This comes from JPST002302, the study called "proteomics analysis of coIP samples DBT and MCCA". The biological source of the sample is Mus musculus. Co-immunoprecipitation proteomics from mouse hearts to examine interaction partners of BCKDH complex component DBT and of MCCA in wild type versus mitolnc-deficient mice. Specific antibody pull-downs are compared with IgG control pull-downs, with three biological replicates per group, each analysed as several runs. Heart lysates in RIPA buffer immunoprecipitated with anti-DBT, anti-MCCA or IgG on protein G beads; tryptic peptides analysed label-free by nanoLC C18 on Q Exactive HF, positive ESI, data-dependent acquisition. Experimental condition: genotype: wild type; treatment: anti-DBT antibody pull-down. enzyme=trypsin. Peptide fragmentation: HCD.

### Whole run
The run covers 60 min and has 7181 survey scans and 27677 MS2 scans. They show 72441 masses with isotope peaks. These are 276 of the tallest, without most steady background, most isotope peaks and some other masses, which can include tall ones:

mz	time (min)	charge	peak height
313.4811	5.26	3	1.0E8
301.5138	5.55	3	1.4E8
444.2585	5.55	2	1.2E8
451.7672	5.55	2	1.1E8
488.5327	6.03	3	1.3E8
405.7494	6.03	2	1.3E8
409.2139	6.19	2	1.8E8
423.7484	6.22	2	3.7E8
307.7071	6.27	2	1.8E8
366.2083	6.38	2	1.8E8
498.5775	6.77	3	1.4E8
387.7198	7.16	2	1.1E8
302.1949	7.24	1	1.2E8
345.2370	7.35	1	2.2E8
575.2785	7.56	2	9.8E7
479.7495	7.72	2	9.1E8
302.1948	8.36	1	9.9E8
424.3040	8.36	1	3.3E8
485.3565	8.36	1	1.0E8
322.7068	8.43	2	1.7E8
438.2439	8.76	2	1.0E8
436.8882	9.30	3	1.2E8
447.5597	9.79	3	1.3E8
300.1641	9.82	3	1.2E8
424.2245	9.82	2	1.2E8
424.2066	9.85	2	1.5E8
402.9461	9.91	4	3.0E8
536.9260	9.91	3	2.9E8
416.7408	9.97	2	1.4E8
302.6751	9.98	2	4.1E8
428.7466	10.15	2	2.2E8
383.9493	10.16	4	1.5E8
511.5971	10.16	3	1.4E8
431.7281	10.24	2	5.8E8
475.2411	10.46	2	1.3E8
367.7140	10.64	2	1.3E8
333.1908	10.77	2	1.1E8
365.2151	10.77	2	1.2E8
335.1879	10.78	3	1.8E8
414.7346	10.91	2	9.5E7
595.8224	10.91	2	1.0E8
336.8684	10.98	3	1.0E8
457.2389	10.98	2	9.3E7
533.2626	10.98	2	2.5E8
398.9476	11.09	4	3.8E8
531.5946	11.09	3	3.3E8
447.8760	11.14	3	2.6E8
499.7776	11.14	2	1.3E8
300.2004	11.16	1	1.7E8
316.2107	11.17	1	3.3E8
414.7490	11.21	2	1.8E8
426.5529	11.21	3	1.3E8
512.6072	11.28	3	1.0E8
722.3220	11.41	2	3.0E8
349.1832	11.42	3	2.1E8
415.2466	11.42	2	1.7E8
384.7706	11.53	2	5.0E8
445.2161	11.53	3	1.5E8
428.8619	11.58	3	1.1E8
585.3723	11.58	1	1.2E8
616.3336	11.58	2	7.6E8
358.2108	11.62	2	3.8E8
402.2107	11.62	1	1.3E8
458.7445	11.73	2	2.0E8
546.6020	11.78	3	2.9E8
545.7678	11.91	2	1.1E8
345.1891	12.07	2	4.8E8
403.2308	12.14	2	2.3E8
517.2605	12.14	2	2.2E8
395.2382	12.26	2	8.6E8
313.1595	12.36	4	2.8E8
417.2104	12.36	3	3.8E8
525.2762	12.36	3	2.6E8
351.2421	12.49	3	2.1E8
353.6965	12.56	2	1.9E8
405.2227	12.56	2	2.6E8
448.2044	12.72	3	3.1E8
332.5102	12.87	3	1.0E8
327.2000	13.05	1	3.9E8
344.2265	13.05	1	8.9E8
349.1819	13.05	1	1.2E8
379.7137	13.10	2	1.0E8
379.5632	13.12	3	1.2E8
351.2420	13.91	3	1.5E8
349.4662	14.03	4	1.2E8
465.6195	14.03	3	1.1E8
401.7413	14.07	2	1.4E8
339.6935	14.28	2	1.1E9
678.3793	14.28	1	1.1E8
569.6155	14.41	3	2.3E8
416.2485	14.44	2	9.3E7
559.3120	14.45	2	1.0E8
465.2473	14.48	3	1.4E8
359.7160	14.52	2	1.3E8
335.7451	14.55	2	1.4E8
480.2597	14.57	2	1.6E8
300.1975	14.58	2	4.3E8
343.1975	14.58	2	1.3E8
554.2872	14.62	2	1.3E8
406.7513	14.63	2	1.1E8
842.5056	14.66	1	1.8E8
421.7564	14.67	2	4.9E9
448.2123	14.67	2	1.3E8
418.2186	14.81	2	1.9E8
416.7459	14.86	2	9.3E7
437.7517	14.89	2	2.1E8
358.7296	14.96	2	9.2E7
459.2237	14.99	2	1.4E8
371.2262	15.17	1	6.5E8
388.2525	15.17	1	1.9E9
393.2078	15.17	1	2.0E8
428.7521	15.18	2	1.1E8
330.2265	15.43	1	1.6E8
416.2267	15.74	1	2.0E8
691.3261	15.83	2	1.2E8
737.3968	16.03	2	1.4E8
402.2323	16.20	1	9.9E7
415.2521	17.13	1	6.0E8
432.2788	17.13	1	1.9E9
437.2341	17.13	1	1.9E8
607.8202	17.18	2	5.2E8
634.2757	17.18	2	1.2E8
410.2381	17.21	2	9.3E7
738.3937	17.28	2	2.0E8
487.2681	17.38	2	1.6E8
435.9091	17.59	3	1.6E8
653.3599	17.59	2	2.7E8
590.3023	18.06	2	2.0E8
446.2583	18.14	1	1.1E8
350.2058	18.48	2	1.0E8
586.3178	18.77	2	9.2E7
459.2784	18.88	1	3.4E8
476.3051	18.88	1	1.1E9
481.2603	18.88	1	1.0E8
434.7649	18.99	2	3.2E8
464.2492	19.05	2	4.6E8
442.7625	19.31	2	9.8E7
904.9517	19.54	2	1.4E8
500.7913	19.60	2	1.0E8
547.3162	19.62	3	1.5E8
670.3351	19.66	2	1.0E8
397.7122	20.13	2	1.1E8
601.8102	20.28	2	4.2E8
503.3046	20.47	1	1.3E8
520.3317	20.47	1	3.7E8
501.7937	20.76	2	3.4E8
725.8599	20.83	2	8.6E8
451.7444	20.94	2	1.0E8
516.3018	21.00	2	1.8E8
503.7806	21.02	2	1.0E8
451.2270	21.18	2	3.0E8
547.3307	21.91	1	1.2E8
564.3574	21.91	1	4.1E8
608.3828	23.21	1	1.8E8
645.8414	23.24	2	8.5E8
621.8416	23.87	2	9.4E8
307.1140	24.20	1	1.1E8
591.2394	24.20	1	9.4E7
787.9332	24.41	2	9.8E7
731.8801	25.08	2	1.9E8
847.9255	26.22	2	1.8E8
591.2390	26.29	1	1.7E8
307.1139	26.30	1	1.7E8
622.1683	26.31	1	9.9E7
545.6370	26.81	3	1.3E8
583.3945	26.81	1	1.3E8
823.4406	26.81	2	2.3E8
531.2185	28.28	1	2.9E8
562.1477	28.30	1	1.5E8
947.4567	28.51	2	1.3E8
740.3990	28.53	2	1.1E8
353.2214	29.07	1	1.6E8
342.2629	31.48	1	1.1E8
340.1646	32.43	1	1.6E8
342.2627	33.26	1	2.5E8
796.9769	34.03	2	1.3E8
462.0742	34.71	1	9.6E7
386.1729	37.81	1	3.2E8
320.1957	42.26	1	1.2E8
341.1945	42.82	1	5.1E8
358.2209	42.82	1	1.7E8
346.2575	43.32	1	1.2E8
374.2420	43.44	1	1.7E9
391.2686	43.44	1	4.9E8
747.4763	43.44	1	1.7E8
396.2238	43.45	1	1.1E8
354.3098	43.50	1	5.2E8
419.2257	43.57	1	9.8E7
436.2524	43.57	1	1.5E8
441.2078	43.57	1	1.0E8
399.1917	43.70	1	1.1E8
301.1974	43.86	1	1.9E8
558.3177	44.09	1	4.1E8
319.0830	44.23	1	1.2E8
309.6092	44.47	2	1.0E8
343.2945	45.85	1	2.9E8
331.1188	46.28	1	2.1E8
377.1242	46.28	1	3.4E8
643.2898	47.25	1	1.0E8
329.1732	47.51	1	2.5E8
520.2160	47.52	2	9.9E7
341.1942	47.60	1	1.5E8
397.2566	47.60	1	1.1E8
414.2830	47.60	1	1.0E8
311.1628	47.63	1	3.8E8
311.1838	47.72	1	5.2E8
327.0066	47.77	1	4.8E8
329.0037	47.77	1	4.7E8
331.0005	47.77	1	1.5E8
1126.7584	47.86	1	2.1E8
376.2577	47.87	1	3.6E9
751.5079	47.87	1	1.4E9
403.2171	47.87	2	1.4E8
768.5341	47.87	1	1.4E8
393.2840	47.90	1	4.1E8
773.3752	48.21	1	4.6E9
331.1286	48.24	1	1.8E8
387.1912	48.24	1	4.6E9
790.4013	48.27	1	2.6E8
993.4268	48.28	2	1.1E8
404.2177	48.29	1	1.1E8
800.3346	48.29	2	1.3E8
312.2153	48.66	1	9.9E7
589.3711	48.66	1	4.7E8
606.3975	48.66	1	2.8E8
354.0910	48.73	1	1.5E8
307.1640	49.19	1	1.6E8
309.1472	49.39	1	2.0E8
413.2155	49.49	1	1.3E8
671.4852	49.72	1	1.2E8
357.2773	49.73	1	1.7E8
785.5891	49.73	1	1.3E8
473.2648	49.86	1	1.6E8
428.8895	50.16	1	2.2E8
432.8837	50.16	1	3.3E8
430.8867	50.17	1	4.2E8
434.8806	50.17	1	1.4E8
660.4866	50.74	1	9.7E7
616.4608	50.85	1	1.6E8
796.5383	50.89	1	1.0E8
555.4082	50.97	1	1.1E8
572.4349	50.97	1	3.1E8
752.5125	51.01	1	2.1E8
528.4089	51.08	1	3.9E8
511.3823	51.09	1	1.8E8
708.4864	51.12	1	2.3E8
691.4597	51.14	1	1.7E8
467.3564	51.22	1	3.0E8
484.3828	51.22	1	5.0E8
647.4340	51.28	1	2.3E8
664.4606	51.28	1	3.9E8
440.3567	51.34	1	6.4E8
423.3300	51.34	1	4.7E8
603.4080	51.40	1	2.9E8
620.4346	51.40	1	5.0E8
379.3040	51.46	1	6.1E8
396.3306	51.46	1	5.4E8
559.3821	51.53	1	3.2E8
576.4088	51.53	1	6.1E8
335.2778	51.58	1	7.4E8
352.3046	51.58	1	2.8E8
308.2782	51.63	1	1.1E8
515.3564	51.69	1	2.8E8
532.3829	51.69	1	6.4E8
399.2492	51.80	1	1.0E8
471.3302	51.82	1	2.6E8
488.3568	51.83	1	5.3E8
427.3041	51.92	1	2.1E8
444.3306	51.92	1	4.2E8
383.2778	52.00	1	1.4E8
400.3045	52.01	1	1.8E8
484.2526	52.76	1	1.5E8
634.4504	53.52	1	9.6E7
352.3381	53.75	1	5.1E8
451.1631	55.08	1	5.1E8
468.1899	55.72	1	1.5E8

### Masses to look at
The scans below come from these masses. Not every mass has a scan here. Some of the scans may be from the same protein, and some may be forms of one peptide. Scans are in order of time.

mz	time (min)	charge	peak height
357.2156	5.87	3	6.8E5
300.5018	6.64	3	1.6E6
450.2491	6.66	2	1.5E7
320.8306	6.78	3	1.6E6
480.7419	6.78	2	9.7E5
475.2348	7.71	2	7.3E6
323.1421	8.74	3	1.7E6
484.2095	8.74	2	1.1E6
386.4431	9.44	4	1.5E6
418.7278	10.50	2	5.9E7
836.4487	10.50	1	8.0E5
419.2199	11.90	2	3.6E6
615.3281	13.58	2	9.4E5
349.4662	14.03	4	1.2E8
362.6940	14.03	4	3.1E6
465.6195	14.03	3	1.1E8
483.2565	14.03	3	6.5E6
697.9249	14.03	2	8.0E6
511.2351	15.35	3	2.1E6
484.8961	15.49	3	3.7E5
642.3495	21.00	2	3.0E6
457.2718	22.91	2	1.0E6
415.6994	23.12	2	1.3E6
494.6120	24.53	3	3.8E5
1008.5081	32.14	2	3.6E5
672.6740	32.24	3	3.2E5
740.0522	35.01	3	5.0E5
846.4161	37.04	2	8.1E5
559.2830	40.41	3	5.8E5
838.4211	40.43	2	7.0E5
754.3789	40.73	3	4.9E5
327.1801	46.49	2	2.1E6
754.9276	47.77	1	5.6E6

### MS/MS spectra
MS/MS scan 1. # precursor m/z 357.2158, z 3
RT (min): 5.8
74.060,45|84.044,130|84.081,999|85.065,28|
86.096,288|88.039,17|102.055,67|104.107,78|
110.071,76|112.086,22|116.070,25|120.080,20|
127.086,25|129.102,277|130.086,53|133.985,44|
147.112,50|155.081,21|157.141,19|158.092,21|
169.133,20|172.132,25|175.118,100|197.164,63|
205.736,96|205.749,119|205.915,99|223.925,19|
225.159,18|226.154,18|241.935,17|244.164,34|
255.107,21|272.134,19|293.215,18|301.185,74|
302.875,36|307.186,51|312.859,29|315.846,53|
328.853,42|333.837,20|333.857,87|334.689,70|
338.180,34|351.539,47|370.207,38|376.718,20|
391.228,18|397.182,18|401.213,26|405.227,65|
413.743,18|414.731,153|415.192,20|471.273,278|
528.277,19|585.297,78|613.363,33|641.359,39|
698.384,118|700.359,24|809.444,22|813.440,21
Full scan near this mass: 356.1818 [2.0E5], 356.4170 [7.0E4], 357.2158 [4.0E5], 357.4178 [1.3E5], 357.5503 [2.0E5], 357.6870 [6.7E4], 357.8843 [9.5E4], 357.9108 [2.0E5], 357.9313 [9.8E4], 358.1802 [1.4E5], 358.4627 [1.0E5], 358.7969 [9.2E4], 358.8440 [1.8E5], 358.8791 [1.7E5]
Assignment: KILREEGPK (0.99)
Fragment assignments: 74.060 y1 2+ | 84.044 immonium E-H2O | 84.081 immonium K-NH3 | 86.096 immonium L/I | 102.055 immonium E | 112.086 immonium R-NH3 | 129.102 y1-H2O | 130.086 y1-NH3 | 147.112 y1 | 169.133 b3-H2O 2+ | 225.159 b2-NH3 | 226.154 y2-H2O | 244.164 y2 | 301.185 y3 | 351.539 precursor-NH3 3+ | 376.718 b6-NH3 2+ | 397.182 internal-REE-H2O | 405.227 b7-NH3 2+ | 413.743 b7 2+ | 414.731 y7 2+ | 415.192 internal-REE | 471.273 y8 2+ | 528.277 internal-LREE | 809.444 b7-NH3

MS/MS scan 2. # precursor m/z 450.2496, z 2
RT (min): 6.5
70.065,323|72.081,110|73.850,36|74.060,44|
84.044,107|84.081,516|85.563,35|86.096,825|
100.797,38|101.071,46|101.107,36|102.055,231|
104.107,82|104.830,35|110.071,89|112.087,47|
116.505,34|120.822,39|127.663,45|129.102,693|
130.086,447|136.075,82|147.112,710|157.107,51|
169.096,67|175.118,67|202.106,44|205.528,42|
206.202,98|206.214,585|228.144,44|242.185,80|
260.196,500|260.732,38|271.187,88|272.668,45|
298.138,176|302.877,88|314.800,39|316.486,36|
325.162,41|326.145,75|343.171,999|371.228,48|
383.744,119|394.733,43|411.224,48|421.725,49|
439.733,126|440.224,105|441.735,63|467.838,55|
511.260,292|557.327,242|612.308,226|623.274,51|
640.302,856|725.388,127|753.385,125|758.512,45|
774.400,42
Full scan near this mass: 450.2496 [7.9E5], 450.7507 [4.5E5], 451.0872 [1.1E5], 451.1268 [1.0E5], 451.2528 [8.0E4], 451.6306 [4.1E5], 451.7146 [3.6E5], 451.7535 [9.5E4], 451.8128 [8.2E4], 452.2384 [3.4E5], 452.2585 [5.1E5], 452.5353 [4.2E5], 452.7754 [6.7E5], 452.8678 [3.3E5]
Assignment: RADPAELK (0.99)
Fragment assignments: 70.065 immonium P | 84.044 immonium E-H2O | 84.081 immonium K-NH3 | 86.096 immonium L/I | 101.107 immonium K | 102.055 immonium E | 112.087 immonium R-NH3 | 129.102 y1-H2O | 130.086 y1-NH3 | 147.112 y1 | 169.096 internal-PA | 228.144 b2 | 242.185 y2-H2O | 260.196 y2 | 298.138 internal-PAE | 325.162 b3-H2O | 326.145 b3-NH3 | 343.171 b3 | 371.228 y3-H2O | 411.224 internal-PAEL | 440.224 b4 | 441.735 precursor-NH3 2+ | 511.260 b5 | 557.327 y5 | 612.308 a6 | 623.274 b6-NH3 | 640.302 b6 | 725.388 a7 | 753.385 b7

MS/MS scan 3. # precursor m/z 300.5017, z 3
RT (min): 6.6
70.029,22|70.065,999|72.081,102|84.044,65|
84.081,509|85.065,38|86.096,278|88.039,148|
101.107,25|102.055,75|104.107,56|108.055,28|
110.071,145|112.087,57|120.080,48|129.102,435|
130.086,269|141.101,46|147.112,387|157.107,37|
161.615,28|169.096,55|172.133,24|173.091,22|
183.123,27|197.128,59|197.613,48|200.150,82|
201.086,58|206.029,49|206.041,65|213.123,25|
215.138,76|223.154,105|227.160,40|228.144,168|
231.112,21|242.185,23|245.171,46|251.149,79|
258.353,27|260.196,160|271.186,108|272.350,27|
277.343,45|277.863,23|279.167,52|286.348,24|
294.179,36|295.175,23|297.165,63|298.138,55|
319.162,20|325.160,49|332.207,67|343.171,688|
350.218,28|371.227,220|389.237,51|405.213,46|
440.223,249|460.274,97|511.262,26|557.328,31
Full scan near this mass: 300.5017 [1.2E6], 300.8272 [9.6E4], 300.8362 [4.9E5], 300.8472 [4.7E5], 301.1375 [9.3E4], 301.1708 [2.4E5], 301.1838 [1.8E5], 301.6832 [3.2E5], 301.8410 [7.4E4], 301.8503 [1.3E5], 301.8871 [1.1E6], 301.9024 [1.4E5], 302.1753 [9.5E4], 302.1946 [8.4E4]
Same neutral mass as scan 2, in a different charge state and at about the same time. Shared peaks include scan 2's b2, b3, b4, b5, y1, y2 and y5.
Assignment: RADPAELK (0.99)
Fragment assignments: 70.065 immonium P | 84.044 immonium E-H2O | 84.081 immonium K-NH3 | 86.096 immonium L/I | 88.039 immonium D | 101.107 immonium K | 102.055 immonium E | 112.087 immonium R-NH3 | 129.102 y1-H2O | 130.086 y1-NH3 | 141.101 internal-PA-CO | 147.112 y1 | 169.096 internal-PA | 173.091 internal-AE-CO | 200.150 a2 | 201.086 internal-AE | 228.144 b2 | 242.185 y2-H2O | 260.196 y2 | 279.167 y5 2+ | 298.138 internal-PAE | 325.160 b3-H2O | 343.171 b3 | 371.227 y3-H2O | 389.237 y3 | 440.223 b4 | 460.274 y4 | 511.262 b5 | 557.328 y5

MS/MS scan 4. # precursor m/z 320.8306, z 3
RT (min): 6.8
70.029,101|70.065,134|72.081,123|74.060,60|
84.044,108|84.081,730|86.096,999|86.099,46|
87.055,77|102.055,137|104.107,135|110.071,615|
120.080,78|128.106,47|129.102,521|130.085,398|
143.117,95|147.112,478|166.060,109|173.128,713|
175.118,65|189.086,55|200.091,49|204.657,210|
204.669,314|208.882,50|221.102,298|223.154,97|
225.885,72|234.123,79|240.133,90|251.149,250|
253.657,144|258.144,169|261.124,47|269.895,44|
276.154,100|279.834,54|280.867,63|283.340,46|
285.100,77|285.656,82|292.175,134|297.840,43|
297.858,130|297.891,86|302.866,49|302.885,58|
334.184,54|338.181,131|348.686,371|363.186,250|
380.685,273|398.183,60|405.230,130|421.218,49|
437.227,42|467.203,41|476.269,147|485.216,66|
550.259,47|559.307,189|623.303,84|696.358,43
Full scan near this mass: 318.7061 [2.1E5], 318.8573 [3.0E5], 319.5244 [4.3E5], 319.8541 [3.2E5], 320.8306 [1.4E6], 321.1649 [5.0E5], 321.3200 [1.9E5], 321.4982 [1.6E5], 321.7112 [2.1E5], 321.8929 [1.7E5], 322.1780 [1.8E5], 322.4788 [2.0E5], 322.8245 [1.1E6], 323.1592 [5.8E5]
Assignment: SLHM(+15.99)LSEK (0.99)
Fragment assignments: 74.060 y1 2+ | 84.044 immonium E-H2O | 84.081 immonium K-NH3 | 86.096 immonium L/I | 102.055 immonium E | 110.071 immonium H | 129.102 y1-H2O | 130.085 y1-NH3 | 147.112 y1 | 173.128 a2 | 223.154 internal-LH-CO | 251.149 internal-LH | 258.144 y2-H2O | 261.124 internal-M(+15.99)L | 276.154 y2 | 285.100 internal-HM(+15.99) | 338.181 b3 | 348.686 y6-CH4SO 2+ | 363.186 y3 | 380.685 y6 2+ | 398.183 internal-LHM(+15.99) | 405.230 y7-CH4SO 2+ | 421.218 b4-CH4SO | 437.227 y7 2+ | 467.203 b4-H2O | 476.269 y4 | 485.216 b4 | 559.307 y5-CH4SO | 623.303 y5

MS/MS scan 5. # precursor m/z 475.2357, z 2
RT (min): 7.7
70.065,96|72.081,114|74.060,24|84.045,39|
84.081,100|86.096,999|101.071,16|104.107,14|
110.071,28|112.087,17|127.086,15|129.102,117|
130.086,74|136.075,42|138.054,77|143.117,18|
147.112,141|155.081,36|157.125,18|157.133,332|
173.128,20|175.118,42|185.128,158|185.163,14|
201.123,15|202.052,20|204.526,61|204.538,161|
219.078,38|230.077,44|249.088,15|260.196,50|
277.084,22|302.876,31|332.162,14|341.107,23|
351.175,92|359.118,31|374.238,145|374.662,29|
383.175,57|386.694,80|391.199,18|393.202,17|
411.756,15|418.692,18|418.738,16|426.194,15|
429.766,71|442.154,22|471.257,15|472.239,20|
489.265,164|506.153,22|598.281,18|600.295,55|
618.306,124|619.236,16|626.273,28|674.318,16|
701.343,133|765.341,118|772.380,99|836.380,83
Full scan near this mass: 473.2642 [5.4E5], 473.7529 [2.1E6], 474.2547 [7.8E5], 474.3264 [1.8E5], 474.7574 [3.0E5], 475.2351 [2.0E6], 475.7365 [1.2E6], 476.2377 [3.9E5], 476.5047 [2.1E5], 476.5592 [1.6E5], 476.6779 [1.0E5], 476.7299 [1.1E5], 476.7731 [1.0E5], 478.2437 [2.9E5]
Assignment: LAM(+15.99)EN(+0.98)NIK (0.95)
Fragment assignments: 84.045 immonium E-H2O | 84.081 immonium K-NH3 | 86.096 immonium L/I | 129.102 y1-H2O | 130.086 y1-NH3 | 147.112 y1 | 157.133 a2 | 185.128 b2 | 219.078 internal-AM(+15.99) | 230.077 internal-N(+0.98)N | 249.088 internal-M(+15.99)E-CO | 260.196 y2 | 277.084 internal-M(+15.99)E | 332.162 b3 | 341.107 internal-EN(+0.98)N-H2O | 351.175 y6-CH4SO 2+ | 359.118 internal-EN(+0.98)N | 374.238 y3 | 374.662 y6-NH3 2+ | 383.175 y6 2+ | 386.694 y7-CH4SO 2+ | 418.692 y7 2+ | 471.257 y4-H2O | 472.239 y4-NH3 | 489.265 y4 | 506.153 internal-M(+15.99)EN(+0.98)N | 600.295 y5-H2O | 618.306 y5 | 626.273 b6-CH4SO | 701.343 y6-CH4SO | 765.341 y6 | 772.380 y7-CH4SO | 836.380 y7

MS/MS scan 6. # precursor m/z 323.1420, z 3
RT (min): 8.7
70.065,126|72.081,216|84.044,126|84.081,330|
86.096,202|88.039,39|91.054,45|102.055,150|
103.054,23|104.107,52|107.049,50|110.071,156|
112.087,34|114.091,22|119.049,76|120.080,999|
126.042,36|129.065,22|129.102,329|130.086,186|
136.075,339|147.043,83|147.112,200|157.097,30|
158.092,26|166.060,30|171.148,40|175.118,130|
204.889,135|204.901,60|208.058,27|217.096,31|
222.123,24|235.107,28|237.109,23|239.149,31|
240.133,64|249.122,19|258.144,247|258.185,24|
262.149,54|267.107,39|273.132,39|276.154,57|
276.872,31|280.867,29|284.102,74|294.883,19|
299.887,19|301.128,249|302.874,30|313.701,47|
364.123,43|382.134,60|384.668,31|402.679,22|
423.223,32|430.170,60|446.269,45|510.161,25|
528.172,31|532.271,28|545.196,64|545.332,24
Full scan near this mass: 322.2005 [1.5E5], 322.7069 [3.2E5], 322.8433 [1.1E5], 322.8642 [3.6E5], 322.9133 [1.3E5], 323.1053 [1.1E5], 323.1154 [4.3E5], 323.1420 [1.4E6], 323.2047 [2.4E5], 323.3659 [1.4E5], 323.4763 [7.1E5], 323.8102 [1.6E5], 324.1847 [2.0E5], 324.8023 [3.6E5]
Assignment: YHEDFEK (0.99)
Fragment assignments: 84.044 immonium E-H2O | 84.081 immonium K-NH3 | 88.039 immonium D | 102.055 immonium E | 110.071 immonium H | 120.080 immonium F | 129.102 y1-H2O | 130.086 y1-NH3 | 136.075 immonium Y | 147.112 y1 | 258.144 y2-H2O | 267.107 internal-HE | 273.132 a2 | 276.154 y2 | 301.128 b2 | 364.123 internal-HED-H2O | 382.134 internal-HED | 402.679 y6 2+ | 423.223 y3 | 430.170 b3 | 545.196 b4

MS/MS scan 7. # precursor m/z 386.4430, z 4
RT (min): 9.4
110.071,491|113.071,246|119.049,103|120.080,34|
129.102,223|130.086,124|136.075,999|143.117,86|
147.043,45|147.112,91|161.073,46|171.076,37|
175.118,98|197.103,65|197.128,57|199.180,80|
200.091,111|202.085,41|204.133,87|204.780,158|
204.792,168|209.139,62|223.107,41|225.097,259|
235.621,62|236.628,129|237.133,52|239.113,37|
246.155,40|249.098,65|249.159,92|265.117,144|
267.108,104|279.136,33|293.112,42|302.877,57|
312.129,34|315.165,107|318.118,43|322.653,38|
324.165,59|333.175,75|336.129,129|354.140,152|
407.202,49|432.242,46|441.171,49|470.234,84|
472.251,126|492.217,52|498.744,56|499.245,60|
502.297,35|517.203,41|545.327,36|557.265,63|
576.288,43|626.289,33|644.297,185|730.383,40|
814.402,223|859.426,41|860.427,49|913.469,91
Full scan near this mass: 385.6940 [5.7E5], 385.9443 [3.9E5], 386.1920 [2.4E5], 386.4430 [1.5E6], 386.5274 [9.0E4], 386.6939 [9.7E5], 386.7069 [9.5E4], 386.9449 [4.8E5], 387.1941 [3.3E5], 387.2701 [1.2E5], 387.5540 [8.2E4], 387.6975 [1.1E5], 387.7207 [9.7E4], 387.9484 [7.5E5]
Assignment: IYESHVGISSHEGK (0.99)
Fragment assignments: 110.071 immonium H | 129.102 y1-H2O | 130.086 y1-NH3 | 136.075 immonium Y | 147.112 y1 | 197.103 internal-SH-CO | 204.133 y2 | 209.139 internal-HV-CO | 225.097 internal-SH | 235.621 y4 2+ | 237.133 internal-HV | 239.113 internal-HE-CO | 249.098 internal-HE-H2O | 249.159 a2 | 265.117 internal-YE-CO | 267.108 internal-HE | 279.136 y5 2+ | 293.112 internal-YE | 312.129 internal-SSH | 315.165 y3-H2O | 322.653 y6 2+ | 324.165 internal-SHV | 333.175 y3 | 336.129 internal-ESH-H2O | 354.140 internal-ESH | 441.171 internal-SSHE | 470.234 y4 | 517.203 internal-YESH | 557.265 y5 | 626.289 y6-H2O | 644.297 y6 | 814.402 y8 | 913.469 y9

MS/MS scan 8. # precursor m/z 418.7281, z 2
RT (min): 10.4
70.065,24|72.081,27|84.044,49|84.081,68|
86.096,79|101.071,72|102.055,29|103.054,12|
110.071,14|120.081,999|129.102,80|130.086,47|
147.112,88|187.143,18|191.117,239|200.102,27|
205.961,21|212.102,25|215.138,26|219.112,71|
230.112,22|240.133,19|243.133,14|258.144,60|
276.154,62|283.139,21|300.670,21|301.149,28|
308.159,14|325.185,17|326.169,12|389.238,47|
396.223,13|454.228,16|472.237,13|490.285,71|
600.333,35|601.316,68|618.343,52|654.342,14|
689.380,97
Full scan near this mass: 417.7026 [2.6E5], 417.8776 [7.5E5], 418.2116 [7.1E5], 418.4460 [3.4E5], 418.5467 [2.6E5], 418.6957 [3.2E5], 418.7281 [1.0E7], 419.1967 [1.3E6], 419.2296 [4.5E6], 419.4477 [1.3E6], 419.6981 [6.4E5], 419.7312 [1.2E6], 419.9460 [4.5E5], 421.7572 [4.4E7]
Assignment: FAQTLEK (0.99)
Fragment assignments: 84.044 immonium E-H2O | 84.081 immonium K-NH3 | 86.096 immonium L/I | 101.071 immonium Q | 102.055 immonium E | 120.081 immonium F | 129.102 y1-H2O | 130.086 y1-NH3 | 147.112 y1 | 187.143 internal-TL-CO | 191.117 a2 | 200.102 internal-AQ | 212.102 internal-QT-H2O | 215.138 internal-TL | 219.112 b2 | 230.112 internal-QT | 243.133 internal-LE | 258.144 y2-H2O | 276.154 y2 | 283.139 internal-AQT-H2O | 300.670 y5-H2O 2+ | 301.149 internal-AQT | 389.238 y3 | 472.237 internal-QTLE | 490.285 y4 | 600.333 y5-H2O | 601.316 y5-NH3 | 618.343 y5 | 689.380 y6

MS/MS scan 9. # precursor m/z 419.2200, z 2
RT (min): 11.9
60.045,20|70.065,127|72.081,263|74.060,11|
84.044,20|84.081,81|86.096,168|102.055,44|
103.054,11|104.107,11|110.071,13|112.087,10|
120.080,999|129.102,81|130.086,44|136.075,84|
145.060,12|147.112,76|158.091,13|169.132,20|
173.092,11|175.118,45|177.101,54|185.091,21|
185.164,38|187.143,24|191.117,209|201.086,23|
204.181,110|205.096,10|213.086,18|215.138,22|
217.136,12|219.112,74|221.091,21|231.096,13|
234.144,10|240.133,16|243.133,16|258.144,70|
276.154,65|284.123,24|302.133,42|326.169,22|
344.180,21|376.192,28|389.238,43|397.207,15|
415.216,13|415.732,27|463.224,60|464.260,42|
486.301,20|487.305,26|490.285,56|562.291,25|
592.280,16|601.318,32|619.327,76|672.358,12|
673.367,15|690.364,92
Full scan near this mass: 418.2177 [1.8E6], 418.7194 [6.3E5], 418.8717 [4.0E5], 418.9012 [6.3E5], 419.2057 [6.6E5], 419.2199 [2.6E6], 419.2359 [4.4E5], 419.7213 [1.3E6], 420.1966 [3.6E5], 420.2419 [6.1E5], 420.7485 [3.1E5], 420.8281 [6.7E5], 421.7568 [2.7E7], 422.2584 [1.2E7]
Compared with scan 8, this peptide measures about 0.98 Da heavier. Recurring here: scan 8's b2, y1, y2, y3 and y4. Shifted by that mass: that scan's y5 to 619.327, y6 to 690.364.
Assignment: FAQ(+0.98)TLEK (0.99)
Fragment assignments: 74.060 immonium T | 84.044 immonium E-H2O | 84.081 immonium K-NH3 | 86.096 immonium L/I | 102.055 immonium E | 120.080 immonium F | 129.102 y1-H2O | 130.086 y1-NH3 | 147.112 y1 | 173.092 internal-AQ(+0.98)-CO | 187.143 internal-TL-CO | 191.117 a2 | 201.086 internal-AQ(+0.98) | 213.086 internal-Q(+0.98)T-H2O | 215.138 internal-TL | 219.112 b2 | 231.096 internal-Q(+0.98)T | 243.133 internal-LE | 258.144 y2-H2O | 276.154 y2 | 284.123 internal-AQ(+0.98)T-H2O | 302.133 internal-AQ(+0.98)T | 326.169 internal-Q(+0.98)TL-H2O | 344.180 internal-Q(+0.98)TL | 389.238 y3 | 415.216 internal-AQ(+0.98)TL | 490.285 y4 | 601.318 y5-H2O | 619.327 y5 | 672.358 y6-H2O | 690.364 y6

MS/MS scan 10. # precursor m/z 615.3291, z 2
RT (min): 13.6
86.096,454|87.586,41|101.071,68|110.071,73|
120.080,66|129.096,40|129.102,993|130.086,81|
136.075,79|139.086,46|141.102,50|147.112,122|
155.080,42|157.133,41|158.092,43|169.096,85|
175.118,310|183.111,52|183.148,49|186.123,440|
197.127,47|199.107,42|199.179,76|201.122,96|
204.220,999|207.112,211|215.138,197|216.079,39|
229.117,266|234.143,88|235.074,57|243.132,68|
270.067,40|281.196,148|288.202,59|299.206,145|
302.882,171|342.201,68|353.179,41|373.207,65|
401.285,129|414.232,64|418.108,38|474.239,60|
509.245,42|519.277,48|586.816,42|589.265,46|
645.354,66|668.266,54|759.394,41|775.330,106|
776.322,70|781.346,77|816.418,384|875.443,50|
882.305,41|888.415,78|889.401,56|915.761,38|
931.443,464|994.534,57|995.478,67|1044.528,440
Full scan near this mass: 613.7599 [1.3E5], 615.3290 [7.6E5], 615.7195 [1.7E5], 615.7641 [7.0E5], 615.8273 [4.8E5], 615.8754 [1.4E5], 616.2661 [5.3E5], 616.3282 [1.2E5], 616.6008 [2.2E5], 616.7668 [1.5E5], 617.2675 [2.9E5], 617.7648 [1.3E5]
Assignment: GKLDGNQ(+0.98)DLIR (0.95)
Fragment assignments: 86.096 immonium L/I | 158.092 y1-NH3 | 169.096 b2-NH3 | 175.118 y1 | 186.123 b2 | 281.196 b3-H2O | 288.202 y2 | 299.206 b3 | 342.201 internal-DLI | 401.285 y3 | 414.232 b4 | 586.816 y10 2+ | 645.354 y5 | 759.394 y6 | 816.418 y7 | 931.443 y8 | 1044.528 y9

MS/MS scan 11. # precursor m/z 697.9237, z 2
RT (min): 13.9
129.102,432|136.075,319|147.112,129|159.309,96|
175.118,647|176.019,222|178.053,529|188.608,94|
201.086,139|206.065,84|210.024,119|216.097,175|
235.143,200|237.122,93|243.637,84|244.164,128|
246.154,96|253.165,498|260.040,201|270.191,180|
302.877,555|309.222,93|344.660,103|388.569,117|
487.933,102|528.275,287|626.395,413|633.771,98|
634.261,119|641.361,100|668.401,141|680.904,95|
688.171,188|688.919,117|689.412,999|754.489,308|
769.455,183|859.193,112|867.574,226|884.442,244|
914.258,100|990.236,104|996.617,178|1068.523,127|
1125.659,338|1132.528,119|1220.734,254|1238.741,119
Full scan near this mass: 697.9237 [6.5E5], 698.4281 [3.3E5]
Assignment: LREELKPVALAR (0.99)
Fragment assignments: 175.118 y1 | 246.154 y2 | 253.165 b2-NH3 | 270.191 b2 | 528.275 b4 | 626.395 y6 | 641.361 b5 | 688.919 precursor-H2O 2+ | 689.412 precursor-NH3 2+ | 754.489 y7 | 769.455 b6 | 867.574 y8 | 996.617 y9 | 1125.659 y10 | 1220.734 b11

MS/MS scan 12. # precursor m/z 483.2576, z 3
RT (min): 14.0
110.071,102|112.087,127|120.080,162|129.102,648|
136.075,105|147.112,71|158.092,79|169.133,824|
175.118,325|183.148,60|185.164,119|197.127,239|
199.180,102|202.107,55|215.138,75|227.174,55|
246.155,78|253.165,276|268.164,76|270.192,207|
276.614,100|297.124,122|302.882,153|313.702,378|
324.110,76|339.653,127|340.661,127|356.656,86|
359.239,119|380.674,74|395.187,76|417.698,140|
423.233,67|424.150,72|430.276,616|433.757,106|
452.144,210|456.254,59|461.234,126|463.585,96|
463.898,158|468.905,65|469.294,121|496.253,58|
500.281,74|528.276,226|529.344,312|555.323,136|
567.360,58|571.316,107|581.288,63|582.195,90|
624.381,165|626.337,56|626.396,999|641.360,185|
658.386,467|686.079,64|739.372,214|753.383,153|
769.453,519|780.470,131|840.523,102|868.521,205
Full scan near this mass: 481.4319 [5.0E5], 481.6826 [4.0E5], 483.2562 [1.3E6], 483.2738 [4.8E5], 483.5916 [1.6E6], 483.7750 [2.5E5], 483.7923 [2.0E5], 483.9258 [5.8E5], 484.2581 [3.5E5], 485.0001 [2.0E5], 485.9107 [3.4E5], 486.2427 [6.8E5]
Against scan 11, the neutral mass is about 52.92 Da heavier. The peaks in common include that scan's b2, y1, y2 and y6.
Assignment: LREELKPVALAR plus an iron(III) ion in place of three protons (+52.911 Da), site not determined (0.90)
Fragment assignments: 112.087 immonium R-NH3 | 158.092 y1-NH3 | 175.118 y1 | 246.155 y2 | 253.165 b2-NH3 | 268.164 internal-PVA | 270.192 b2 | 313.702 y6 2+ | 359.239 y3 | 424.150 a3 | 430.276 y4 | 452.144 b3 | 529.344 y5 | 626.396 y6

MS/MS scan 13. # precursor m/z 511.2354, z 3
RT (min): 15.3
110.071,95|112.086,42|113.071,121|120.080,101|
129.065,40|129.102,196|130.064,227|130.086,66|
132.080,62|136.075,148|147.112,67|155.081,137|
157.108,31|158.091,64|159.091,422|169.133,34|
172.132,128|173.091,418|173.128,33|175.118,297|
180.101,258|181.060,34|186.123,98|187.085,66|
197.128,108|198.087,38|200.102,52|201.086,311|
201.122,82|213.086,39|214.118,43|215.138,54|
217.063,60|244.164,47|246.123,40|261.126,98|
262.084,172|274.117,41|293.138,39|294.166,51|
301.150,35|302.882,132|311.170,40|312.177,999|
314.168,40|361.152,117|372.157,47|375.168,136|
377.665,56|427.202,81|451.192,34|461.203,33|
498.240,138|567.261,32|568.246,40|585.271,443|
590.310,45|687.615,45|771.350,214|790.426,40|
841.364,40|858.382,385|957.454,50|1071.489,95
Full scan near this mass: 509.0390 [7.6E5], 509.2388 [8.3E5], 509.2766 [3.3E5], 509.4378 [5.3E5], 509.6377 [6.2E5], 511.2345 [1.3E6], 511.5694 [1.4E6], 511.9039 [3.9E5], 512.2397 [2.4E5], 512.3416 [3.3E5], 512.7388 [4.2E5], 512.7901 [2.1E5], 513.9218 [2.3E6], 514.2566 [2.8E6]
Assignment: AQ(+0.98)IM(+15.99)NVSWSADHR (0.98)
Fragment assignments: 110.071 immonium H | 112.086 immonium R-NH3 | 157.108 y1-H2O | 158.091 y1-NH3 | 159.091 immonium W | 173.091 a2 | 175.118 y1 | 186.123 internal-NV-CO | 201.086 b2 | 214.118 internal-NV | 246.123 internal-SW-CO | 261.126 internal-IM(+15.99) | 262.084 internal-M(+15.99)N | 274.117 internal-SW | 293.138 y5 2+ | 294.166 y2-H2O | 301.150 internal-NVS | 312.177 y2 | 314.168 b3 | 361.152 internal-M(+15.99)NV | 375.168 internal-IM(+15.99)N | 377.665 y6-NH3 2+ | 427.202 y3 | 461.203 b4 | 498.240 y4 | 567.261 y5-H2O | 568.246 y5-NH3 | 585.271 y5 | 771.350 y6 | 841.364 y7-NH3 | 858.382 y7 | 957.454 y8 | 1071.489 y9

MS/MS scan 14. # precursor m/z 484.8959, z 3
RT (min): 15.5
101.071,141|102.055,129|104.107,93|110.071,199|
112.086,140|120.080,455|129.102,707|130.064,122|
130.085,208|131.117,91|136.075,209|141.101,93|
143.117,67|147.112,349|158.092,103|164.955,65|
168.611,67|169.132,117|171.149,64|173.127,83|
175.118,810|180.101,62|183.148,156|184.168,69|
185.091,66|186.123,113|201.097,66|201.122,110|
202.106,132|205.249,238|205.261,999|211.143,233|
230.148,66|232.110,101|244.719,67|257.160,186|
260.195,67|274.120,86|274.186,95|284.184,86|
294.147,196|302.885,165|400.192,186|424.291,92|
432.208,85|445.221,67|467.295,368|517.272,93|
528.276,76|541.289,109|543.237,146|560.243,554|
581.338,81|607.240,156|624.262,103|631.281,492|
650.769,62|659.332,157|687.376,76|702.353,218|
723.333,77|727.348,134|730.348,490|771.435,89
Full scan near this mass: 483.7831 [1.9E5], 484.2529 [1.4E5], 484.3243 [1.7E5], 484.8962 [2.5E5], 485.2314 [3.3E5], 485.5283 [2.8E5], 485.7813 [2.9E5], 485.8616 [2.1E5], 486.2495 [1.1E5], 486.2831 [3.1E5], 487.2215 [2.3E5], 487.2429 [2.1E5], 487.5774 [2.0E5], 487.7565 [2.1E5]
Assignment: (+26.02)-RFDDAVVQSDM(+15.99)K (0.85)
Fragment assignments: 101.071 immonium Q | 112.086 immonium R-NH3 | 120.080 immonium F | 129.102 y1-H2O | 130.085 y1-NH3 | 147.112 y1 | 230.148 y2-CH4SO | 294.147 y2 | 432.208 y4-CH4SO | 445.221 b3 | 560.243 b4 | 607.240 y5-NH3 | 624.262 y5 | 631.281 b5 | 659.332 y6-CH4SO | 702.353 a6 | 723.333 y6 | 730.348 b6

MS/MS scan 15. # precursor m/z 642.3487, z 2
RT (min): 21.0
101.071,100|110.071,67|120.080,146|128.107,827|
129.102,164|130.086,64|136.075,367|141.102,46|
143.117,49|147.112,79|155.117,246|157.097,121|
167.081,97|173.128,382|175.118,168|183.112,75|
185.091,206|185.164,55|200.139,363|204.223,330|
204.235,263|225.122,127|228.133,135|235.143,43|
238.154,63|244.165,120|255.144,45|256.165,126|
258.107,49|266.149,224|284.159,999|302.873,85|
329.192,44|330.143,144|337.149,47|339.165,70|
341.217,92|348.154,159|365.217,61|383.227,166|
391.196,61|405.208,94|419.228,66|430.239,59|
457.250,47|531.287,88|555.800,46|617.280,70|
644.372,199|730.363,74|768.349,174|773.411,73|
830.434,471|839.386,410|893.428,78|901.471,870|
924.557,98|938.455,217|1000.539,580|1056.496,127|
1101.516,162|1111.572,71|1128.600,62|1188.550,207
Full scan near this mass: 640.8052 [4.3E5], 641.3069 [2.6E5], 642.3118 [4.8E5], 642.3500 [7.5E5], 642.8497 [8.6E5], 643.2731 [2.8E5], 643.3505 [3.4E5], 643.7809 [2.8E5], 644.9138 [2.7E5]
Assignment: (+42.01)-LQVAGEITTGPR (0.80)
Fragment assignments: 101.071 immonium Q | 128.107 a1 | 175.118 y1 | 200.139 internal-QV-CO | 228.133 internal-QV | 255.144 y2-NH3 | 256.165 a2 | 258.107 internal-AGE | 266.149 b2-H2O | 284.159 b2 | 329.192 y3 | 365.217 b3-H2O | 383.227 b3 | 430.239 y4 | 531.287 y5 | 555.800 y11-H2O 2+ | 644.372 y6 | 773.411 y7 | 830.434 y8 | 901.471 y9 | 1000.539 y10 | 1111.572 y11-NH3 | 1128.600 y11

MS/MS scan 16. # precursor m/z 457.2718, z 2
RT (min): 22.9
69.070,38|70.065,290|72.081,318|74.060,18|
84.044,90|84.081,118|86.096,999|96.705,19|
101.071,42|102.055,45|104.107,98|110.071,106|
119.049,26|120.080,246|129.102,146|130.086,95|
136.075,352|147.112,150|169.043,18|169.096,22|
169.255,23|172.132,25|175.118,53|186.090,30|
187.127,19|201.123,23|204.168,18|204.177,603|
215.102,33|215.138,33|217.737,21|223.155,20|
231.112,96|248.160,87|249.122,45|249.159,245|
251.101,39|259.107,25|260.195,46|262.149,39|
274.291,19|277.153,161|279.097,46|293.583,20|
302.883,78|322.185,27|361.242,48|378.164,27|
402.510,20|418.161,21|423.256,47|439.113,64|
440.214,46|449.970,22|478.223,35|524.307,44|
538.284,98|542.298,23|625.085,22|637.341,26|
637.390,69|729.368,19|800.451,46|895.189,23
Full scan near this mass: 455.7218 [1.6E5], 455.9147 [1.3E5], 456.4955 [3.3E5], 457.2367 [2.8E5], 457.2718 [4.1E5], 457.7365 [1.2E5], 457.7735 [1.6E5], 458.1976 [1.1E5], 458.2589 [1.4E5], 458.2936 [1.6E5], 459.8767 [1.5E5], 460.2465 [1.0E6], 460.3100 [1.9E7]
Assignment: IYLYLTK (0.99)
Fragment assignments: 74.060 immonium T | 84.081 immonium K-NH3 | 86.096 immonium L/I | 129.102 y1-H2O | 130.086 y1-NH3 | 136.075 immonium Y | 147.112 y1 | 248.160 y2 | 249.159 a2 | 277.153 b2 | 361.242 y3 | 440.214 internal-YLY | 524.307 y4 | 637.390 y5 | 800.451 y6

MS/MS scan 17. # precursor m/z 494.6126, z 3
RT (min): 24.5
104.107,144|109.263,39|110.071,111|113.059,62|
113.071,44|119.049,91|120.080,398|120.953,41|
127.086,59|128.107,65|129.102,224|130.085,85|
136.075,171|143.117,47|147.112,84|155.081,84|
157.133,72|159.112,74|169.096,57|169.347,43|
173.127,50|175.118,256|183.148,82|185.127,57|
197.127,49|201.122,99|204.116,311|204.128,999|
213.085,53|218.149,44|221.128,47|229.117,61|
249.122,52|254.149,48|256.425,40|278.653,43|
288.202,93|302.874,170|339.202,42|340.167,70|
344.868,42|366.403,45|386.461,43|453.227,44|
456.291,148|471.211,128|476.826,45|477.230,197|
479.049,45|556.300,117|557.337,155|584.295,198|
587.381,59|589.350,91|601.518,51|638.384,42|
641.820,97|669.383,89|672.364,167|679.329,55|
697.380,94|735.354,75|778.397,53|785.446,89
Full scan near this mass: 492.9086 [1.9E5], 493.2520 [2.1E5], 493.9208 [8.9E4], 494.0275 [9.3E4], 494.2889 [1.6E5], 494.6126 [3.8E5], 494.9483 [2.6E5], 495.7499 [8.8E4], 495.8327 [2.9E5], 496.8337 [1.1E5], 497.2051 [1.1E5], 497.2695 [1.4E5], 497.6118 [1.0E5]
Assignment: GRPC(+57.02)LILDTPALR (0.99)
Fragment assignments: 175.118 y1 | 288.202 y2 | 456.291 y4 | 471.211 b4 | 556.300 a5 | 557.337 y5 | 584.295 b5 | 669.383 a6 | 672.364 y6 | 697.380 b6 | 785.446 y7

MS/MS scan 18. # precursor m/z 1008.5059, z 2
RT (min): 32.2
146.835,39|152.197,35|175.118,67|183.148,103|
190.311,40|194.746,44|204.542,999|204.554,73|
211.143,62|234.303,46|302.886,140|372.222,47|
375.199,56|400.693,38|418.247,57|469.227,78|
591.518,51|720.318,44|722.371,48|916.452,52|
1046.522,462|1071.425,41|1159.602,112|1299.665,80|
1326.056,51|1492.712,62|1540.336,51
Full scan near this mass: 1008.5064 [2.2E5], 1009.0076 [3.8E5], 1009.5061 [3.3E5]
Assignment: IAPLEEGM(+15.99)LPFNLAEAQ(+0.98)R (0.85)
Fragment assignments: 175.118 y1 | 375.199 y3 | 469.227 internal-PLEE | 916.452 y16 2+ | 1046.522 y9 | 1159.602 y10 | 1299.665 y12-CH4SO | 1492.712 y13

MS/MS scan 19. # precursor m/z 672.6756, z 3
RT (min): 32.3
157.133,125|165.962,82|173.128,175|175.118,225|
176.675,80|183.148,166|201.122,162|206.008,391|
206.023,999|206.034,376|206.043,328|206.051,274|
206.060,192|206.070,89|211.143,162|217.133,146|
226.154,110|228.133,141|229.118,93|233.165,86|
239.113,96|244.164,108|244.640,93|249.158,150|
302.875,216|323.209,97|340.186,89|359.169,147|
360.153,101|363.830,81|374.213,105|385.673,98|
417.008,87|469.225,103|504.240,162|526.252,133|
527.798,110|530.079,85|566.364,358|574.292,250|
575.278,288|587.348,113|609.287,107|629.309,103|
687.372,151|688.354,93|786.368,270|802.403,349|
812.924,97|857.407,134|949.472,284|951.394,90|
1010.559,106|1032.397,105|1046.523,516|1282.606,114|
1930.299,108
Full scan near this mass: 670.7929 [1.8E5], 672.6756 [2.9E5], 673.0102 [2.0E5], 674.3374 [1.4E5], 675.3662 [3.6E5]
Assignment: IAPLEEGM(+15.99)LPFN(+0.98)LAEAQR (0.40); IAPLEEGM(+15.99)LPFNLAEAQ(+0.98)R (0.30)
Fragment assignments for the first candidate: 157.133 a2 | 175.118 y1 | 340.186 internal-PLE | 360.153 internal-PFN(+0.98) | 374.213 y3 | 469.225 internal-PLEE | 526.252 internal-PLEEG | 574.292 y5 | 687.372 y6 | 802.403 y7 | 857.407 b8 | 949.472 y8 | 1046.523 y9

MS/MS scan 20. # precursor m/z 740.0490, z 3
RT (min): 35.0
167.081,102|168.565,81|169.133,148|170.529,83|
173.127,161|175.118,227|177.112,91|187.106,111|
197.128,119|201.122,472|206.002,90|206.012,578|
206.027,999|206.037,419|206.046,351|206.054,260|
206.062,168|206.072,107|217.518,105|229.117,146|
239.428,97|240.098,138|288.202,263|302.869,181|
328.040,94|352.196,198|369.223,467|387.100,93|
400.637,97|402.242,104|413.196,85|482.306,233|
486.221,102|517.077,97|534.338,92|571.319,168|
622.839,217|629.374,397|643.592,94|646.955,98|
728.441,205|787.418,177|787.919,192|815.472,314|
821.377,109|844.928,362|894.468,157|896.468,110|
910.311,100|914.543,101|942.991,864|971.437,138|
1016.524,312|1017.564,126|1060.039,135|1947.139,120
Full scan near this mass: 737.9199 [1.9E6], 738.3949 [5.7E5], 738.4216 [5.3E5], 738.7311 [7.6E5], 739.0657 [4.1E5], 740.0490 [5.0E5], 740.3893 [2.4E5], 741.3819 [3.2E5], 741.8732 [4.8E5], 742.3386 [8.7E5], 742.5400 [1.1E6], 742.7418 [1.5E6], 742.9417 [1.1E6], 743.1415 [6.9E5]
Assignment: VSFPVDSELPPNVSVFIPPR + a sodium ion in place of a proton (+21.982 Da) (site open) (0.90)
Fragment assignments: 175.118 y1 | 187.106 b2 | 352.196 y3-NH3 | 369.223 y3 | 482.306 y4 | 629.374 y5 | 728.441 y6 | 787.418 y14 2+ | 787.919 y14 2+ isotope | 815.472 y7 | 844.928 y15 2+ | 894.468 y16 2+ | 914.543 y8 | 942.991 y17 2+ | 1016.524 y18 2+ | 1060.039 y19 2+

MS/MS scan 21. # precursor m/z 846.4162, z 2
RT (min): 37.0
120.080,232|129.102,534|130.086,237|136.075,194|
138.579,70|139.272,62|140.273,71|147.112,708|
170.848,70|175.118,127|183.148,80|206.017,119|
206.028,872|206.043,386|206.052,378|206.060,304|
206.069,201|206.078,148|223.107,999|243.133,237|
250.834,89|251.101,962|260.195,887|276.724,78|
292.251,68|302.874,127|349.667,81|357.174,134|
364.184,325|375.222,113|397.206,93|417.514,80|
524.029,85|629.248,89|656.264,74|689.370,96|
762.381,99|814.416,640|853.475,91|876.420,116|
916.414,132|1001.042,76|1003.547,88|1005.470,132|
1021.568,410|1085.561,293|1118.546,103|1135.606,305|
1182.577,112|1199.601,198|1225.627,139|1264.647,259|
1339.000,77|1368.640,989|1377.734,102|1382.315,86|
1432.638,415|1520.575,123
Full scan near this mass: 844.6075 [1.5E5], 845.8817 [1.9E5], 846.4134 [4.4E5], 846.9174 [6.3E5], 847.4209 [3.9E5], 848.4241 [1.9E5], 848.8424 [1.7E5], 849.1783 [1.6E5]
Assignment: SYLENPAFM(+15.99)LLDLK with a sodium ion in place of a proton (+21.982 Da) (unlocalised) (0.90)
Fragment assignments: 120.080 immonium F | 129.102 y1-H2O | 130.086 y1-NH3 | 136.075 immonium Y | 147.112 y1 | 223.107 a2 | 251.101 b2 | 260.195 y2 | 357.174 internal-LEN | 364.184 b3 | 397.206 y3 | 689.370 internal-PAFM(+15.99)LL | 814.416 precursor-CH4SO 2+ | 853.475 y7-CH4SO | 1021.568 y9-CH4SO | 1085.561 y9 | 1118.546 b10-CH4SO | 1135.606 y10-CH4SO | 1182.577 y10-NH3 | 1199.601 y10 | 1264.647 y11-CH4SO | 1368.640 b12-CH4SO | 1377.734 y12-CH4SO | 1432.638 b12

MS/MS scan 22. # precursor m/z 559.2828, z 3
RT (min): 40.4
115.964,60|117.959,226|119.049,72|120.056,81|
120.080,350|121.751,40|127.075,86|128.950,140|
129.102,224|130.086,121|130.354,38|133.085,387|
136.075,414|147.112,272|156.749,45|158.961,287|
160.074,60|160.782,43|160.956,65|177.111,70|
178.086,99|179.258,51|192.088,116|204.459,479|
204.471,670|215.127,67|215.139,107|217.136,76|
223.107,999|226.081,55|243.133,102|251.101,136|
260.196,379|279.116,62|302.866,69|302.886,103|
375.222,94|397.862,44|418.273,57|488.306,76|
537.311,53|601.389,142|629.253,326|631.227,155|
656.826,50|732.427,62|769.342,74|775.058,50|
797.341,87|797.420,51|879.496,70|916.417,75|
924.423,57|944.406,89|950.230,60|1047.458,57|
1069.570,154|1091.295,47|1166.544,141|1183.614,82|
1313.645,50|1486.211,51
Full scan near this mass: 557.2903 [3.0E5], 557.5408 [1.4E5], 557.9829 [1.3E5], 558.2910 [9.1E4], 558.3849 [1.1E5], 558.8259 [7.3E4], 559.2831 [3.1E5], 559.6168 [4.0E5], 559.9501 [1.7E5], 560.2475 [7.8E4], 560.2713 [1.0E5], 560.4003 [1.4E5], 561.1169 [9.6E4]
Against scan 21, the neutral mass is about 15.99 Da lighter. The peaks in common include that scan's b2, y1 and y2.
Assignment: SYLENPAFMLLDLK with a sodium ion in place of a proton (+21.982 Da) (unlocalised) (0.90)
Fragment assignments: 120.080 immonium F | 129.102 y1-H2O | 130.086 y1-NH3 | 136.075 immonium Y | 147.112 y1 | 223.107 a2 | 251.101 b2 | 260.196 y2 | 279.116 internal-FM | 375.222 y3 | 488.306 y4 | 601.389 y5 | 629.253 b5 | 656.826 y11 2+ | 732.427 y6 | 769.342 a7 | 797.341 b7 | 879.496 y7 | 916.417 a8 | 944.406 b8

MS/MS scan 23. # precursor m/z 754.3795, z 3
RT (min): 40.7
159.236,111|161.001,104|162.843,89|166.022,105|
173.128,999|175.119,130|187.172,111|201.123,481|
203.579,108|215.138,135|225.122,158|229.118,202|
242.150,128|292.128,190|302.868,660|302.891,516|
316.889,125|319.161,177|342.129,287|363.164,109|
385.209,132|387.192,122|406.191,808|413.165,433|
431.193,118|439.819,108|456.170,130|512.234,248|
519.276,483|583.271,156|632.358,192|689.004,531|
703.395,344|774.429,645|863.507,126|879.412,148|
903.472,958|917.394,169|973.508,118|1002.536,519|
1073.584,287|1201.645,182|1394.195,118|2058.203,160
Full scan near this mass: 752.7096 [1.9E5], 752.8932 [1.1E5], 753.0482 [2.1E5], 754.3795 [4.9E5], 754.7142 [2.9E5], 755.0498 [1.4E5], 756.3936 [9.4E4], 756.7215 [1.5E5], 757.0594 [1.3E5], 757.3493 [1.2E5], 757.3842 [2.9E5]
Assignment: SINPDEAVAYGAAVQ(+0.98)AAILSGDK (0.99)
Fragment assignments: 173.128 a2 | 201.123 b2 | 229.118 internal-VQ(+0.98) | 242.150 internal-AVA | 292.128 internal-AYG | 319.161 y3 | 342.129 internal-PDE | 363.164 internal-AYGA | 385.209 internal-Q(+0.98)AAI | 406.191 y4 | 413.165 internal-PDEA | 456.170 internal-NPDE | 512.234 internal-PDEAV | 519.276 y5 | 583.271 internal-PDEAVA | 632.358 y6 | 703.395 y7 | 774.429 y8 | 879.412 b9-H2O | 903.472 y9 | 1002.536 y10 | 1073.584 y11 | 1201.645 y13

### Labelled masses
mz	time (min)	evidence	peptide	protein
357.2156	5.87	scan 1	KILREEGPK	Slc25a13
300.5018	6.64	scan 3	RADPAELK	Slc25a13
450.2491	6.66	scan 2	RADPAELK	Slc25a13
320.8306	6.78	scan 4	SLHM(+15.99)LSEK	Nebl
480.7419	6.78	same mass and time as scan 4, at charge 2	SLHM(+15.99)LSEK	Nebl
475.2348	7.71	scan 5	LAM(+15.99)EN(+0.98)NIK	Dbt
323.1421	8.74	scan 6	YHEDFEK	Nebl
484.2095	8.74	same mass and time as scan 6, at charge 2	YHEDFEK	Nebl
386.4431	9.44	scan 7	IYESHVGISSHEGK	Gbe1
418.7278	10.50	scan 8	FAQTLEK	Idh2
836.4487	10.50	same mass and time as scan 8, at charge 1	FAQTLEK	Idh2
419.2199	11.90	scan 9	FAQ(+0.98)TLEK	Idh2
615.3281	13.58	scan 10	GKLDGNQ(+0.98)DLIR	Idh2
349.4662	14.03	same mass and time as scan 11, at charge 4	LREELKPVALAR	Dbt
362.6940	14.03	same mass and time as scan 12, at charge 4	LREELKPVALAR + an iron(III) ion in place of three protons (+52.911 Da) (site open)	Dbt
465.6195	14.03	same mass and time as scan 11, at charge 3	LREELKPVALAR	Dbt
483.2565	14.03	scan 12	LREELKPVALAR and an iron(III) ion in place of three protons (+52.911 Da), position not fixed by the fragments	Dbt
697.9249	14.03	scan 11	LREELKPVALAR	Dbt
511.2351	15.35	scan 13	AQ(+0.98)IM(+15.99)NVSWSADHR	Dbt
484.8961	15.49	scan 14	(+26.02)-RFDDAVVQSDM(+15.99)K	Hspa8
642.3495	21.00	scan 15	(+42.01)-LQVAGEITTGPR (uncertain)	Slc25a13 (or a close relative), if the peptide is right
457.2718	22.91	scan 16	IYLYLTK	Gars1
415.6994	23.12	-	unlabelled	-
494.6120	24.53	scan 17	GRPC(+57.02)LILDTPALR	Nebl
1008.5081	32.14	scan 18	IAPLEEGM(+15.99)LPFNLAEAQ(+0.98)R	Slc25a13
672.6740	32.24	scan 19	IAPLEEGM(+15.99)LPFN(+0.98)LAEAQR (only a guess)	Slc25a13, if the peptide is right
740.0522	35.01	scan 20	VSFPVDSELPPNVSVFIPPR with a sodium ion in place of a proton (+21.982 Da) (unlocalised)	-
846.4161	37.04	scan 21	SYLENPAFM(+15.99)LLDLK with a sodium ion in place of a proton (+21.982 Da) (unlocalised)	Dbt
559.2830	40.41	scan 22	SYLENPAFMLLDLK + a sodium ion in place of a proton (+21.982 Da) (site open)	Dbt
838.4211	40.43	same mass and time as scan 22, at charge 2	SYLENPAFMLLDLK plus a sodium ion in place of a proton (+21.982 Da), site not determined	Dbt
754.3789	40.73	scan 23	SINPDEAVAYGAAVQ(+0.98)AAILSGDK	Hspa8
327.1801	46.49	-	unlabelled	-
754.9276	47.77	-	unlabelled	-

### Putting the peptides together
- Scans 1, 2, 3 and 18: 3 peptides of Electrogenic aspartate/glutamate antiporter SLC25A13, mitochondrial (Slc25a13, Q9QXX4). These scans cover residues 11-18, 293-310 and 569-577 of its 676 residues. Scans 15 and 19 may belong here too.
- Scans 4, 6 and 17: 3 peptides of Nebulette (Nebl, B7ZCI2). These scans cover residues 759-771, 785-791 and 865-872 of its 1014 residues.
- Scans 5, 11, 12, 13, 21 and 22: 4 peptides of Lipoamide acyltransferase component of branched-chain alpha-keto acid dehydrogenase complex, mitochondrial (Dbt, P53395). These scans cover residues 180-187, 290-301, 441-453 and 469-482 of its 482 residues.
- Scans 8, 9 and 10: 2 peptides of Isocitrate dehydrogenase [NADP], mitochondrial (Idh2, P54071). These scans cover residues 383-400 of its 452 residues.
- Scans 14 and 23: 2 peptides of Heat shock cognate 71 kDa protein (Hspa8, P63017). These scans cover residues 77-88 and 362-384 of its 646 residues.